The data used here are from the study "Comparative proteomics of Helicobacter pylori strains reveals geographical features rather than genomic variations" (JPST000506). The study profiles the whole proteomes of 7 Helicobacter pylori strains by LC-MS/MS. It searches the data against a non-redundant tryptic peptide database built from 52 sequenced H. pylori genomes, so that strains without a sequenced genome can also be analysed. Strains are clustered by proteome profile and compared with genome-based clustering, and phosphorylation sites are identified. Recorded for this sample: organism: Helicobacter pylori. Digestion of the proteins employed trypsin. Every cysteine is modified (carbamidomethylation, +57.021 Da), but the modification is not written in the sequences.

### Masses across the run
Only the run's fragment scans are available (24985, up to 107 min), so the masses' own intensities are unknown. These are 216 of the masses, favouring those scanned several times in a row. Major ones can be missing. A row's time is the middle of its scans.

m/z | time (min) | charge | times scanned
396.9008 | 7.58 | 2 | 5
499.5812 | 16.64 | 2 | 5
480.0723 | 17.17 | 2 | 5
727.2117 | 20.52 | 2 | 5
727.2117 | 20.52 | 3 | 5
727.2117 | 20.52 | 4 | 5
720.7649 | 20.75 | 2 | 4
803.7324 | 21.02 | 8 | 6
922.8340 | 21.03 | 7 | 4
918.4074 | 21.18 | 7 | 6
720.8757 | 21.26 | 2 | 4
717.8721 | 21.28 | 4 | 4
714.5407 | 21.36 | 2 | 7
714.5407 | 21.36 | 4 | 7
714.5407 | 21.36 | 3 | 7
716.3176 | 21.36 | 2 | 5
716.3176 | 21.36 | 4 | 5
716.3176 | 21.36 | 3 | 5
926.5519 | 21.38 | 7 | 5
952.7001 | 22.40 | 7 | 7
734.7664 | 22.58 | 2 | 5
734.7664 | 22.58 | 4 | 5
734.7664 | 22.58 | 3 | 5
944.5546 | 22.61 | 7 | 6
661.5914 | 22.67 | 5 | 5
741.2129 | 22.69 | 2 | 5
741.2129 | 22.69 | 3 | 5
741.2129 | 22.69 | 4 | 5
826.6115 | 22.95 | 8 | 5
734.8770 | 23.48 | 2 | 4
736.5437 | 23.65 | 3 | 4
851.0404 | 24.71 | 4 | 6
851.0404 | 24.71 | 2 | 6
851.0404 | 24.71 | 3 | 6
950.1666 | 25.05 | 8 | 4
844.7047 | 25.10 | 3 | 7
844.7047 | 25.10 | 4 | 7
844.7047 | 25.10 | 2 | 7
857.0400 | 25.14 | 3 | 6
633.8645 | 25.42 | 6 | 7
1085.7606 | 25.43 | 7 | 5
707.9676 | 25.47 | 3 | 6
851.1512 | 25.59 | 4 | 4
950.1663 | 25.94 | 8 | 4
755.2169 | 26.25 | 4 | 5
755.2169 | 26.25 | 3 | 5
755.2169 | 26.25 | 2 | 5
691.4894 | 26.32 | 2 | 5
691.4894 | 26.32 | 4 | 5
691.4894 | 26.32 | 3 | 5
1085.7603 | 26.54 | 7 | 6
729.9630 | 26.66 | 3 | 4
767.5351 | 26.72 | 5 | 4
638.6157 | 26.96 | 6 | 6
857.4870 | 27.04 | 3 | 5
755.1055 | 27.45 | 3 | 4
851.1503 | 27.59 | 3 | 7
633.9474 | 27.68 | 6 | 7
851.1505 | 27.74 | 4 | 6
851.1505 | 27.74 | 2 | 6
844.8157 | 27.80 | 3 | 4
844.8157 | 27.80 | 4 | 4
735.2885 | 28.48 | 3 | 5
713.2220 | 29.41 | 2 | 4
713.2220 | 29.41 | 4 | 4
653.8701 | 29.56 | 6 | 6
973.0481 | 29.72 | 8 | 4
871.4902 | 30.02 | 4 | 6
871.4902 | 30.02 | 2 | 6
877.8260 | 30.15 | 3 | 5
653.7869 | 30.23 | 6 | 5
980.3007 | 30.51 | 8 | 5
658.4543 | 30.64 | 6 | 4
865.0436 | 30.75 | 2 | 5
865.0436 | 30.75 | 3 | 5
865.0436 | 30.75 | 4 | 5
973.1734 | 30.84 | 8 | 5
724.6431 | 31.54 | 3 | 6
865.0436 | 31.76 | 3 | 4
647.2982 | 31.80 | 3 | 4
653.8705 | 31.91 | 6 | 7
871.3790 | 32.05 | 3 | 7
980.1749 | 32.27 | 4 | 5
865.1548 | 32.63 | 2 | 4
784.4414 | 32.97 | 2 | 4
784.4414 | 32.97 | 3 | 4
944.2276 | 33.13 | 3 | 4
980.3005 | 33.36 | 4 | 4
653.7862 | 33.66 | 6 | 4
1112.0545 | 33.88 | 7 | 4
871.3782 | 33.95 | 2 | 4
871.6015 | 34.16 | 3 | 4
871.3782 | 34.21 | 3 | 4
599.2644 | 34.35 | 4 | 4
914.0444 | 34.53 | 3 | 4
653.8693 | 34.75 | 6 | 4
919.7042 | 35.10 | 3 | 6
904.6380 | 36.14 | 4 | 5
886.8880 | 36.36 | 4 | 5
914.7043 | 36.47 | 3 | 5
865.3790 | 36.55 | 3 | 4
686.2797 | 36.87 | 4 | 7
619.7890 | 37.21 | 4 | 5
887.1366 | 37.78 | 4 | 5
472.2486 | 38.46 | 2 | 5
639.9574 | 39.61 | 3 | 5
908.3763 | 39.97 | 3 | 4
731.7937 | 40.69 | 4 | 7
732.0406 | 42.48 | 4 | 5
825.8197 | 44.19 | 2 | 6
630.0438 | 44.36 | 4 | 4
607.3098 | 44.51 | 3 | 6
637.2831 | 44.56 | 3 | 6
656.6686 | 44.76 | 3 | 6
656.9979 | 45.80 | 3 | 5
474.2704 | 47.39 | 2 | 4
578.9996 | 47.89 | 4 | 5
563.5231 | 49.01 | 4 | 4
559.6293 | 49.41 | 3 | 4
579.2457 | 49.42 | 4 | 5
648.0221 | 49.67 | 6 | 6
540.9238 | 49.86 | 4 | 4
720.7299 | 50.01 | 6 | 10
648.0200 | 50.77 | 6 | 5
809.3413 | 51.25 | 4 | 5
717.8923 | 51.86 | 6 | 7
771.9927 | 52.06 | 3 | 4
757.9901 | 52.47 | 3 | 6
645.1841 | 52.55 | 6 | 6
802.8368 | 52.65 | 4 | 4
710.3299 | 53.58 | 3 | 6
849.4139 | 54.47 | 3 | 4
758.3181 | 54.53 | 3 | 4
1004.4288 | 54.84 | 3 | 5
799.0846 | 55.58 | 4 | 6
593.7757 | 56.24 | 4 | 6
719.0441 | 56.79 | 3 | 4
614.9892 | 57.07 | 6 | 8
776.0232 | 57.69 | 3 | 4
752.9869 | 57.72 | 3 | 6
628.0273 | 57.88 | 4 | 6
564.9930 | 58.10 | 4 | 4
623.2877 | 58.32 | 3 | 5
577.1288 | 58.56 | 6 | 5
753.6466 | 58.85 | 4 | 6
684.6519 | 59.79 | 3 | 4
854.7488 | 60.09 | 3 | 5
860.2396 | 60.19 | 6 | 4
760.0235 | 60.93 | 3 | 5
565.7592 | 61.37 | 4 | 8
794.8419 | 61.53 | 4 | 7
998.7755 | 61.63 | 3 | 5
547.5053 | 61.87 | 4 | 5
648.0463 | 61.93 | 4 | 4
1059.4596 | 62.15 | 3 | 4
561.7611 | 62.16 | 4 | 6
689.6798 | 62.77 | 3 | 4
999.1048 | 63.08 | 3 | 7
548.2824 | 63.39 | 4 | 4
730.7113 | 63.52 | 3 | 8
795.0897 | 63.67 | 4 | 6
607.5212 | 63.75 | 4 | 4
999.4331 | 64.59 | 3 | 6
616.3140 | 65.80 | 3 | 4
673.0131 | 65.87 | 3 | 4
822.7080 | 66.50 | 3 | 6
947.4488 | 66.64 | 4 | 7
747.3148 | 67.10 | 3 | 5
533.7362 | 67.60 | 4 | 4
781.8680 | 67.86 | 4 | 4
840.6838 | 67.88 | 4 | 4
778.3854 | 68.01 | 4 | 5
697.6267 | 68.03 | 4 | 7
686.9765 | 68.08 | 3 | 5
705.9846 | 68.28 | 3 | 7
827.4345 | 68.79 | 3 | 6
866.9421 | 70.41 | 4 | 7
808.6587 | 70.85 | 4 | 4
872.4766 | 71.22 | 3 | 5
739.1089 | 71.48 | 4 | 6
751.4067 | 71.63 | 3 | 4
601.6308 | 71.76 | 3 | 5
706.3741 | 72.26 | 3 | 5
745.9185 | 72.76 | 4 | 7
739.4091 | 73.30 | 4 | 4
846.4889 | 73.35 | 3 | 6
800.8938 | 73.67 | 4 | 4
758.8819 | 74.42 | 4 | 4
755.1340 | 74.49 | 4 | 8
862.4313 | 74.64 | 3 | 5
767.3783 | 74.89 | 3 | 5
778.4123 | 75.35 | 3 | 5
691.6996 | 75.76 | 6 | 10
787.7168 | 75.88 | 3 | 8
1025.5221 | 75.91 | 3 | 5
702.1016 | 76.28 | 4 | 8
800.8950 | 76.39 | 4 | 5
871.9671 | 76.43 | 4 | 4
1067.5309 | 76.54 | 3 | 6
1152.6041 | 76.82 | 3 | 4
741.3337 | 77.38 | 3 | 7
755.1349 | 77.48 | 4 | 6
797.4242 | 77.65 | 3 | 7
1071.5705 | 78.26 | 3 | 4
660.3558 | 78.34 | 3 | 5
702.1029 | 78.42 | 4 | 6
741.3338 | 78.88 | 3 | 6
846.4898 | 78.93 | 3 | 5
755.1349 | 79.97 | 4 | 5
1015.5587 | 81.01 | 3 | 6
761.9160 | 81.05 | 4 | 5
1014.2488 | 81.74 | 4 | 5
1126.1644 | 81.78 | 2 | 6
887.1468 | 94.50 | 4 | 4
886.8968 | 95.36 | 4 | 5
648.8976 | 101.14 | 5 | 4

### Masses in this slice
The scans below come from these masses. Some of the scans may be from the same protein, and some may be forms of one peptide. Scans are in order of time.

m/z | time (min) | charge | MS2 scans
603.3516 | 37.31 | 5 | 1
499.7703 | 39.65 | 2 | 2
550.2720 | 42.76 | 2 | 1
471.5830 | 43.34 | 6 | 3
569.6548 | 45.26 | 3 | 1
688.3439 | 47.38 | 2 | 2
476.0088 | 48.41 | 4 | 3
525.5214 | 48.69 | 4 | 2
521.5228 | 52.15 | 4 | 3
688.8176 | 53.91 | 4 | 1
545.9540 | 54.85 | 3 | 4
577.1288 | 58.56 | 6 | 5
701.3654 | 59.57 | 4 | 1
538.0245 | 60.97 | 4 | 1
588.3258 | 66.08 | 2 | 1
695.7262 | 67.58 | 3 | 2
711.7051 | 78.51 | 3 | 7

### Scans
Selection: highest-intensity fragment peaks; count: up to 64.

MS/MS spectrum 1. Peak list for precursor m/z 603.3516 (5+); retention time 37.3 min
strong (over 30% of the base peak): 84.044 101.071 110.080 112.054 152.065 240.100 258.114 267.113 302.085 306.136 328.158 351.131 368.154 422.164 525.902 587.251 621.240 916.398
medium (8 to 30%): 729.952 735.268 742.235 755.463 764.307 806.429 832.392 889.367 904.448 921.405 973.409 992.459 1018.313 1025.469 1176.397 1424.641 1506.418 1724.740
Rank 1: no peptide assigned

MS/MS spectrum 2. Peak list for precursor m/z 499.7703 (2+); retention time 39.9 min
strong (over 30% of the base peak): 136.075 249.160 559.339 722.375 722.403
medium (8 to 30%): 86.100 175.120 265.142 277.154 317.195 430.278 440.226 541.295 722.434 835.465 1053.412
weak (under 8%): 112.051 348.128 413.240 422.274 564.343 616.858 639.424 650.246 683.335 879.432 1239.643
Rank 1: LYYLRDR
Confidence: very likely, 95%
Source protein: Large ribosomal subunit protein bL19 (rplS, P56044)
Identified fragments:
y1 +R 175.120
y4 +LRD 559.339
y5 +Y 722.403
b2 +LY 277.154
b3 +Y 440.226
a1 86.100
a2 249.160
Imm-Y 136.075

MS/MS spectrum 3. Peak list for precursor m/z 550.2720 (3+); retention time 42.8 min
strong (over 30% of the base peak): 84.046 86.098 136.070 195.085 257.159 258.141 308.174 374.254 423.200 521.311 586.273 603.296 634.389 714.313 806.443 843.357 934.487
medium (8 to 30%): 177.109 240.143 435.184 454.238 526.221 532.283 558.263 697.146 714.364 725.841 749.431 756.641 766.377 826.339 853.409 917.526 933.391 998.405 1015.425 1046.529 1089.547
Rank 1: GHLDYQEGDLFVQK
Confidence: near certain, 99%
Source protein: Glutathione hydrolase proenzyme (BIZ48_07095, A0A1Q9JC25)
Identified fragments:
y3 +VQK 374.254
y4 +F 521.311
y5 +L 634.389
y6 +D 749.431
y7 +G 806.443
y9 2+ +QE 532.283
b2 +GH 195.085
b3 +L 308.174
b4 +D 423.200
b5 +Y 586.273
b6 +Q 714.313
b7 +E 843.357
b9 +GD 1015.425
y2-H2O 257.159
y2-NH3 258.141
y9-NH3 1046.529
b7-NH3 826.339
b9-NH3 998.405
a5 558.263
Imm-E-H2O 84.046
Imm-L/I 86.098

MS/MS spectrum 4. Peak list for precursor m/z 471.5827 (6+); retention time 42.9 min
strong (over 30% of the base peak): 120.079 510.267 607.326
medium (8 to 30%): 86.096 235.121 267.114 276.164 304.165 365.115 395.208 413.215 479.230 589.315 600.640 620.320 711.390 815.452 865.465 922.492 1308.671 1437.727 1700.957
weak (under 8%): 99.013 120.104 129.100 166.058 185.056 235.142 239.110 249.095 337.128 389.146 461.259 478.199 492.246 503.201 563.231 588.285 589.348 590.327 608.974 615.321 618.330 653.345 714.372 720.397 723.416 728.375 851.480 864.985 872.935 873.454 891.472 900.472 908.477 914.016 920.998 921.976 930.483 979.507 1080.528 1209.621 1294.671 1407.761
Rank 1: NN[Deamidated]GHLIEGDRPNRGEVVVFIPPHEK
Confidence: likely, 65%
Alternatives: N[Deamidated]NGHLIEGDRPNRGEVVVFIPPHEK - long shot, 10%; NNGHLIEGDRPN[Deamidated]RGEVVVFIPPHEK - long shot, 5%
Source protein: Signal peptidase I (lepB, A0A7K1P0H8), if the peptide is right
Identified fragments, assuming the first:
y2 +EK 276.164
y3 +H 413.215
y4 +P 510.267
y5 +P 607.326
y5 2+ 304.165
y6 +I 720.397
b13 3+ 492.246
b17 3+ 620.320
b18 2+ +V 979.507
b18 3+ 653.345
y1-H2O 129.100
y3-H2O 395.208
y5-H2O 589.315
y15-NH3 1700.957
b17-H2O 2+ 920.998
PH internal 235.121
HE internal 267.114
Imm-L/I 86.096
Imm-F 120.079
y5-H2O M+1 590.327

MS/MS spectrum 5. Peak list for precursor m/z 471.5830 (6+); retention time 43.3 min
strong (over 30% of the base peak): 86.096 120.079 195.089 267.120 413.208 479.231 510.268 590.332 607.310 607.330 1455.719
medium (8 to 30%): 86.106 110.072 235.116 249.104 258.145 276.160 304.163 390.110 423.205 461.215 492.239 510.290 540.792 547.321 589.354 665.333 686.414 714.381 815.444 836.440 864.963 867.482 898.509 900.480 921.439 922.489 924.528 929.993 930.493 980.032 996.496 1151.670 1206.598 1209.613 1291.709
Rank 1: NN[Deamidated]GHLIEGDRPNRGEVVVFIPPHEK
Confidence: toss-up, 60%
Alternatives: N[Deamidated]NGHLIEGDRPNRGEVVVFIPPHEK - long shot, 10%; NNGHLIEGDRPN[Deamidated]RGEVVVFIPPHEK - long shot, 10%
Source protein: Signal peptidase I (lepB, A0A7K1P0H8), if the peptide is right
Identified fragments, assuming the first:
y2 +EK 276.160
y3 +H 413.208
y4 +P 510.268
y5 +P 607.310
y5 2+ 304.163
y7 +FI 867.482
b13 3+ 492.239
b17 2+ 929.993
b22 2+ 1206.598
y2-H2O 258.145
b17-NH3 2+ 921.439
N[Deamidated]GHL internal 423.205
PPHE internal 461.215
Imm-L/I 86.096
Imm-H 110.072
Imm-F 120.079
b17 2+ M+1 930.493

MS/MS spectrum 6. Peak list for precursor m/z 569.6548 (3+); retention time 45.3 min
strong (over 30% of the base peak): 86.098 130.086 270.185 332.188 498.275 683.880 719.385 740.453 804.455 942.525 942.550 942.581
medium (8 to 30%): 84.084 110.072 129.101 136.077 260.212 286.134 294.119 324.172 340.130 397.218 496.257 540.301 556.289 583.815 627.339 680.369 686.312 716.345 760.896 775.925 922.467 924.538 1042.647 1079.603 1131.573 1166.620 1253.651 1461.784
Rank 1: VGLALSSHPLASEIGQK
Confidence: near certain, 99%
Source protein: Glutathione hydrolase proenzyme (BIZ48_07095, A0A1Q9JC25)
Identified fragments:
y3 +GQK 332.188
y9 942.525
y10 +H 1079.603
y10 2+ 540.301
y11 +S 1166.620
y11 2+ 583.815
y12 +S 1253.651
y12 2+ 627.339
y13 2+ +L 683.880
y14 2+ +A 719.385
y15 2+ +L 775.925
y16 2+ +G 804.455
b3 +VGL 270.185
y1-NH3 130.086
y5-H2O 556.289
y9-H2O 924.538
a2 129.101
Imm-L/I 86.098
Imm-H 110.072

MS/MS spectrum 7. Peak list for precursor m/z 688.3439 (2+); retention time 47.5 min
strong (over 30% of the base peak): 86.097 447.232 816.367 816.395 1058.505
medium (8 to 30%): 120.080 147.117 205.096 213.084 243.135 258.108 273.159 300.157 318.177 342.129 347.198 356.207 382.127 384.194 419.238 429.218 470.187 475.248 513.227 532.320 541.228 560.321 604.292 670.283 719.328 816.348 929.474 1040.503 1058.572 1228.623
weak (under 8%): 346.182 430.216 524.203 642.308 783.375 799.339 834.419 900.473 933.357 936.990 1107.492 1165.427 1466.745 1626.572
Rank 1: FGIEIPDEQAEK
Confidence: near certain, 99%
Source protein: a variant or close relative of Acyl carrier protein (acpP, Q9ZLS1)
Identified fragments:
y1 +K 147.117
y3 +AE 347.198
y4 +Q 475.248
y5 +E 604.292
y6 +D 719.328
y7 +P 816.367
y8 +I 929.474
y9 +E 1058.505
y11 +GI 1228.623
b2 +FG 205.096
b3 +I 318.177
b4 +E 447.232
b5 +I 560.321
y7-NH3 799.339
y9-H2O 1040.503
b4-H2O 429.218
a4 419.238
a5 532.320
IE internal 243.135
EQ internal 258.108
GIE internal 300.157
PDE internal 342.129
PDEQ internal 470.187
PDEQA internal 541.228
PDEQAE internal 670.283
Imm-L/I 86.097
Imm-F 120.080

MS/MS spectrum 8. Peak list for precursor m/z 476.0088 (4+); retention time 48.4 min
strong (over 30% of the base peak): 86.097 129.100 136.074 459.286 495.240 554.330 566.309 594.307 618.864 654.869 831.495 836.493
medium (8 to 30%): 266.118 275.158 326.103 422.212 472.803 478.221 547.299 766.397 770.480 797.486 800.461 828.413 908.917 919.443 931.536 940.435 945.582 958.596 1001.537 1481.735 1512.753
Rank 1: ATHQGVAEYLKENSIKL
Confidence: very likely, 90%
Source protein: 26 kDa antigen (F7218_02555, Q93SI8)
Identified fragments:
y7 831.495
y8 2+ +L 472.803
y9 2+ +Y 554.330
y10 2+ +E 618.864
b5 495.240
b6 +V 594.307
b5-NH3 478.221
b9-NH3 940.435
a6 566.309
Imm-L/I 86.097
Imm-Y 136.074

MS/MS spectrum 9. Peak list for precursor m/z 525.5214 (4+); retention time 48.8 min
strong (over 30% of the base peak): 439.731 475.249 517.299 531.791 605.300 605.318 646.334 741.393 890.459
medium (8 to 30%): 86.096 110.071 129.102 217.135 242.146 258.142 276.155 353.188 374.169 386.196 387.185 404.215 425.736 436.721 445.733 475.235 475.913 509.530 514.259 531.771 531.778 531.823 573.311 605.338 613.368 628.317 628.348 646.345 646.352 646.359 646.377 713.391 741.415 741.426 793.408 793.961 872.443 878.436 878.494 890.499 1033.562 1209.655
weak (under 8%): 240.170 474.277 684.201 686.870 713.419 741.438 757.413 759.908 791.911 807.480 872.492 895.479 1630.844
Rank 1: DRIEVQHALM[Oxidation]PFELQEK
Confidence: near certain, 99%
Source protein: Fumarate reductase flavoprotein subunit (frdA, O06913)
Identified fragments:
y2 +EK 276.155
y3 +Q 404.215
y4 +L 517.299
y5 +E 646.345
y6 +F 793.408
y7 +P 890.459
y7 2+ 445.733
b4 514.259
b6 +VQ 741.393
b7 +H 878.436
b7 2+ 439.731
b8 2+ +A 475.249
b9 2+ +L 531.791
b10 2+ +M[Oxidation] 605.300
b13 2+ +PFE 791.911
y1-H2O 129.102
y2-H2O 258.142
y3-H2O 386.196
y3-NH3 387.185
y5-H2O 628.317
y7-H2O 872.443
y7-H2O 2+ 436.721
a6 713.391
LQ internal 242.146
PFE internal 374.169
Imm-L/I 86.096
Imm-H 110.071

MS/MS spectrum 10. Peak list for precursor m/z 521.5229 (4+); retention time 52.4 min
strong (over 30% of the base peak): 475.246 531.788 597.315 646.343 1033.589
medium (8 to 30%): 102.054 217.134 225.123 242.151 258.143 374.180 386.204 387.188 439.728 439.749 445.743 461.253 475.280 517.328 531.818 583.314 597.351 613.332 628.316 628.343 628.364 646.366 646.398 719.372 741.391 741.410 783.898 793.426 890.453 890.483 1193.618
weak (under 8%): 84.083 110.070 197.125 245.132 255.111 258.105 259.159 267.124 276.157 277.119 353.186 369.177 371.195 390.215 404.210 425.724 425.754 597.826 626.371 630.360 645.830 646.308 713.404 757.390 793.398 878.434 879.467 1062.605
Compared with scan 9, this peptide measures about 15.99 Da lighter. Recurring here: that scan's b8 2+, b9 2+, y2, y3, y5, y6, y7 and y7 2+. Shifted by that mass, divided by the ion's charge: that scan's b10 2+ to 597.315, b13 2+ to 783.898.
Rank 1: DRIEVQHALMPFELQEK
Confidence: near certain, 99%
Source protein: Fumarate reductase flavoprotein subunit (frdA, O06913)
Identified fragments:
y2 +EK 276.157
y3 +Q 404.210
y4 2+ +L 259.159
y5 +E 646.343
y6 +F 793.398
y7 +P 890.453
y7 2+ 445.743
b5 613.332
b6 +Q 741.391
b6 2+ 371.195
b7 +H 878.434
b7 2+ 439.728
b8 2+ +A 475.246
b9 +L 1062.605
b9 2+ 531.788
b10 +M 1193.618
b10 2+ 597.315
b11 2+ +P 645.830
b12 2+ +F 719.372
b13 2+ +E 783.898
b16 3+ +LQE 646.308
y2-H2O 258.143
y3-H2O 386.204
y3-NH3 387.188
y5-H2O 628.343
b2-NH3 255.111
a6 713.404
LM-CO internal 217.134
LQ internal 242.151
LM internal 245.132
QE internal 258.105
FE internal 277.119
Imm-K-NH3 84.083
Imm-E 102.054
Imm-H 110.070
b10 2+ M+1 597.826

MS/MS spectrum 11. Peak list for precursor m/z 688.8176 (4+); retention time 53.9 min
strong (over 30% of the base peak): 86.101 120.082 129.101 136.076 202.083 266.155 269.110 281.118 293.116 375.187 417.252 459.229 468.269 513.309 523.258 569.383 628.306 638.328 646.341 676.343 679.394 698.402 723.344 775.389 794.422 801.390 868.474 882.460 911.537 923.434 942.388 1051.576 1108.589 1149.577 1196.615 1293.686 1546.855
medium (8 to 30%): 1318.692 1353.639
Rank 1: ESQDYMHFLLHNEGKEDVYEIR
Confidence: very likely, 90%
Source protein: Fumarate reductase flavoprotein subunit (frdA, O06913)
Identified fragments:
y3 +EIR 417.252
y5 +VY 679.394
y6 +D 794.422
y8 +KE 1051.576
y9 +G 1108.589
y11 2+ +NE 676.343
Imm-L/I 86.101
Imm-F 120.082
Imm-Y 136.076

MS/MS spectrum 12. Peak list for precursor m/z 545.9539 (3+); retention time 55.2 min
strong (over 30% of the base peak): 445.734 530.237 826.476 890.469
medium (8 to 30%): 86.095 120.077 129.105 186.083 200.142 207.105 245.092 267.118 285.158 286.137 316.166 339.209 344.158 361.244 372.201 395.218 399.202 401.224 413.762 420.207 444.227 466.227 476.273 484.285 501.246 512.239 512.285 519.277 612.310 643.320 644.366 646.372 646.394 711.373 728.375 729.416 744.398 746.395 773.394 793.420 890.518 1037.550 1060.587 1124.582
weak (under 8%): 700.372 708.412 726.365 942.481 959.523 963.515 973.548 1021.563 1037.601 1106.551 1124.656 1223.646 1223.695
Rank 1: GGIGQVSFPM[Oxidation]VADITK
Confidence: near certain, 99%
Source protein: 26 kDa antigen (F7218_02555, Q93SI8)
Identified fragments:
y3 +ITK 361.244
y4 +D 476.273
y6 +VA 646.372
y7 +M[Oxidation] 793.420
y8 +P 890.469
y8 2+ 445.734
y9 +F 1037.550
y9 2+ 519.277
y10 +S 1124.582
y11 +V 1223.646
y11 2+ 612.310
b4 285.158
b6 +QV 512.285
b8 +SF 746.395
y1-H2O 129.105
y7-CH4SO 729.416
y8-CH4SO 826.476
y9-CH4SO 973.548
y10-CH4SO 1060.587
y10-H2O 1106.551
b5-H2O 395.218
b8-H2O 728.375
a3 200.142
a6 484.285
VAD internal 286.137
PM[Oxidation]VAD internal 530.237
PM[Oxidation]VADI internal 643.320
Imm-L/I 86.095

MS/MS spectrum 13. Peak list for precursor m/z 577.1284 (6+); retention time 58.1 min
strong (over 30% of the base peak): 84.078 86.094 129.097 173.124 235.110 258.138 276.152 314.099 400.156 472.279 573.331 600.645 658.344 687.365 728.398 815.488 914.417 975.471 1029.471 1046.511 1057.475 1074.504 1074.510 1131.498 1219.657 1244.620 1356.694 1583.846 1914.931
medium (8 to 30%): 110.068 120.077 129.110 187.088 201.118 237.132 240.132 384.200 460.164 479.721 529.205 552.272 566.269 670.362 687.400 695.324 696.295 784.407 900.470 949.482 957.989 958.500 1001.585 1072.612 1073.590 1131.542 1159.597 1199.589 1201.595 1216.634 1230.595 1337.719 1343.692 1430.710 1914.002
Rank 1: DFHEKGFNVIGVSIDSEQVHFAWKNTPVEK
Confidence: near certain, 99%
Source protein: 26 kDa antigen (F7218_02555, Q93SI8)
Identified fragments:
y2 +EK 276.152
y4 +PV 472.279
y5 +T 573.331
y6 +N 687.365
y7 +K 815.488
y9 +AW 1072.612
y10 +F 1219.657
y11 +H 1356.694
y12 2+ +V 728.398
y13 +Q 1583.846
y15 2+ +SE 900.470
y15 3+ 600.645
y16 +D 1914.931
y16 2+ 957.989
b3 +DFH 400.156
b4 +E 529.205
b8 975.471
b9 +V 1074.504
b11 +IG 1244.620
b12 +V 1343.692
b13 +S 1430.710
y2-H2O 258.138
y6-NH3 670.362
y16-NH3 2+ 949.482
b6-H2O 696.295
b8-NH3 2+ 479.721
b9-NH3 1057.475
a2 235.110
a9 1046.511
a11 1216.634
VH internal 237.132
VHF internal 384.200
DSEQ internal 460.164
Imm-L/I 86.094
y16 2+ M+1 958.500

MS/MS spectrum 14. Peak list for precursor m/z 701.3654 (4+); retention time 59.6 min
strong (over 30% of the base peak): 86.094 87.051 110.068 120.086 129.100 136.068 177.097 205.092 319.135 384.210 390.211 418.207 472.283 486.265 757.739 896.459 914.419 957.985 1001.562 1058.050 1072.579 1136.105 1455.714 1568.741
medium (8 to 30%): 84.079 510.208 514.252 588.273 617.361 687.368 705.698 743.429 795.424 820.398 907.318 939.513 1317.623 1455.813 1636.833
Rank 1: GFNVIGVSIDSEQVHFAWKNTPVEK as its M+1 isotope
Confidence: very likely, 90%
Source protein: 26 kDa antigen (F7218_02555, Q93SI8)
Identified fragments:
y4 472.283
y8 1001.562
y9 +A 1072.579
y12 +VHF 1455.813
y16 2+ 957.985
y20 2+ 1136.105
y20 3+ 757.739
y21 3+ +I 795.424
b2 +GF 205.092
b3 +N 319.135
b4 +V 418.207
b7 +IGV 687.368
b19 2+ 1058.050
b19 3+ 705.698
y1-H2O 129.100
b5-NH3 514.252
a2 177.097
VHF internal 384.210
Imm-K-NH3 84.079
Imm-L/I 86.094

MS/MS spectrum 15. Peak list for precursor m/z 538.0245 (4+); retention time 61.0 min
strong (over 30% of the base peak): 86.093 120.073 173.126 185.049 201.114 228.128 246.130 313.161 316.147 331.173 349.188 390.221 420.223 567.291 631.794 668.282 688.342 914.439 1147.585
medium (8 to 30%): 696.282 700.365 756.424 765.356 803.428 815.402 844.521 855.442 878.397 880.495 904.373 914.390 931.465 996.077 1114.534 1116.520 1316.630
Rank 1: GFNVIGVSIDSEQVHYAWK
Confidence: very likely, 90%
Source protein: a variant or close relative of 26 kDa antigen (F7218_02555, Q93SI8)
Identified fragments:
y4 567.291
y6 +VH 803.428
y7 +Q 931.465
y9 +SE 1147.585
y10 2+ +D 631.794
y11 2+ +I 688.342
y7-NH3 914.439
b8-H2O 756.424
SID internal 316.147

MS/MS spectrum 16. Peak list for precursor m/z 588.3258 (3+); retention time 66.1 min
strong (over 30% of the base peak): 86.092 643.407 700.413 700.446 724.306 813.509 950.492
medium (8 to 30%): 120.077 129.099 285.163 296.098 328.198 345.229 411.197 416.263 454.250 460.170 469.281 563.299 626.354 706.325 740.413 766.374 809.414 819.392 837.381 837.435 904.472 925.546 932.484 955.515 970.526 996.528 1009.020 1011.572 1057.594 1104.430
Rank 1: ITYCDALIIGGGLAGLR
Confidence: very likely, 90%
Source protein: Fumarate reductase flavoprotein subunit (frdA, O06913)
Identified fragments:
y3 +GLR 345.229
y4 +A 416.263
y7 +GGL 643.407
y8 +G 700.413
y9 +I 813.509
b6 724.306
b7 +L 837.381
b8 +I 950.492
y3-NH3 328.198
y6-NH3 2+ 285.163
y7-NH3 626.354
y15-NH3 2+ 766.374
b7-H2O 819.392
b8-H2O 932.484

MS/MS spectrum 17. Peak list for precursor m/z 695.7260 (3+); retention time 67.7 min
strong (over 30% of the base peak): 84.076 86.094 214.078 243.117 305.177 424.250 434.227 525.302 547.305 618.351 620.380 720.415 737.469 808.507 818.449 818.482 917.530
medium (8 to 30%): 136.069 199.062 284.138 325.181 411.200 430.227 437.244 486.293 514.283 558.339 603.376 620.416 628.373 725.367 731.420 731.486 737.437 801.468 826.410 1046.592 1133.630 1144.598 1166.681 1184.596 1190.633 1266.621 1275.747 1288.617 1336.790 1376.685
Rank 1: NPVITLVASGSEVSLALESAK
Confidence: near certain, 99%
Source protein: a variant or close relative of Transketolase (AA973_01735, A0A1A9HAM5)
Identified fragments:
y3 +SAK 305.177
y4 +E 434.227
y5 +L 547.305
y6 +A 618.351
y7 +L 731.420
y8 +S 818.449
y9 +V 917.530
y10 +E 1046.592
y11 +S 1133.630
y12 +G 1190.633
b4 424.250
b5 +T 525.302
b7 +LV 737.469
b8 +A 808.507
b6-H2O 620.380
b7-NH3 720.415
Imm-L/I 86.094

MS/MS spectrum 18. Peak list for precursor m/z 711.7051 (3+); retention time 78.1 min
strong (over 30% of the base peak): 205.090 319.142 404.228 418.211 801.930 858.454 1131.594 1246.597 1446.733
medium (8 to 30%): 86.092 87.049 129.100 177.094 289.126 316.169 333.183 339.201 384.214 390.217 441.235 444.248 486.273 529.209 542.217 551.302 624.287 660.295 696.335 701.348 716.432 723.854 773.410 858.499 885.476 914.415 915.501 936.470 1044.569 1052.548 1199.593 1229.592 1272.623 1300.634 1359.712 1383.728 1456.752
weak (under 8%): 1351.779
Rank 1: GFNVIGVSIDSEQVHFAWK
Confidence: near certain, 99%
Source protein: 26 kDa antigen (F7218_02555, Q93SI8)
Identified fragments:
y2 +WK 333.183
y3 +A 404.228
y4 +F 551.302
y7 +QVH 915.501
y8 +E 1044.569
y9 +S 1131.594
y10 +D 1246.597
y11 +I 1359.712
y12 +S 1446.733
y12 2+ 723.854
y13 2+ +V 773.410
y14 2+ +G 801.930
y15 2+ +I 858.454
b2 +GF 205.090
b3 +N 319.142
b4 +V 418.211
y1-H2O 129.100
y2-NH3 316.169
y10-NH3 1229.592
a4 390.217

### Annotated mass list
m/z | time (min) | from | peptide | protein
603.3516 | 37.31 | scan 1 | no label | -
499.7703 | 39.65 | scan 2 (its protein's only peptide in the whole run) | LYYLRDR | rplS (rests on one peptide)
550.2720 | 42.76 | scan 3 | GHLDYQEGDLFVQK | Glutathione hydrolase proenzyme (A0A1Q9JC25)
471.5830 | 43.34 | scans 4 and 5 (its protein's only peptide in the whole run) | NN[Deamidated]GHLIEGDRPNRGEVVVFIPPHEK (uncertain) | lepB, if the peptide is right (rests on one peptide)
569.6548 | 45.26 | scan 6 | VGLALSSHPLASEIGQK | Glutathione hydrolase proenzyme (A0A1Q9JC25)
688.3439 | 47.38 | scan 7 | FGIEIPDEQAEK | a variant or close relative of acpP
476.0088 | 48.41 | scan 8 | ATHQGVAEYLKENSIKL | 26 kDa antigen (Q93SI8)
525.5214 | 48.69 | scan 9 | DRIEVQHALM[Oxidation]PFELQEK | frdA
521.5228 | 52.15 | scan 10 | DRIEVQHALMPFELQEK | frdA
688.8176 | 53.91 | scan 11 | ESQDYMHFLLHNEGKEDVYEIR | frdA
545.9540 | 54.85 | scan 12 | GGIGQVSFPM[Oxidation]VADITK | 26 kDa antigen (Q93SI8)
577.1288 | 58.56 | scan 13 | DFHEKGFNVIGVSIDSEQVHFAWKNTPVEK | 26 kDa antigen (Q93SI8)
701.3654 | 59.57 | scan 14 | GFNVIGVSIDSEQVHFAWKNTPVEK as its M+1 isotope | 26 kDa antigen (Q93SI8)
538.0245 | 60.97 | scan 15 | GFNVIGVSIDSEQVHYAWK | a variant or close relative of 26 kDa antigen (Q93SI8)
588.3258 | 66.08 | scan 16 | ITYCDALIIGGGLAGLR | frdA
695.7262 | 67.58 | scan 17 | NPVITLVASGSEVSLALESAK | a variant or close relative of Transketolase (A0A1A9HAM5)
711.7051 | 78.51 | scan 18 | GFNVIGVSIDSEQVHFAWK | 26 kDa antigen (Q93SI8)

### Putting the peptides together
- Scans 3 and 6: 2 peptides of Glutathione hydrolase proenzyme (BIZ48_07095, A0A1Q9JC25). These scans cover residues 37-53 and 201-214 of its 567 residues.
- Scans 8, 12, 13, 14, 15 and 18: 6 peptides of 26 kDa antigen (F7218_02555, Q93SI8) or of its close relatives.
- Scans 9, 10, 11 and 16: 3 peptides of Fumarate reductase flavoprotein subunit (frdA, O06913). These scans cover residues 3-19, 473-494 and 656-672 of its 714 residues.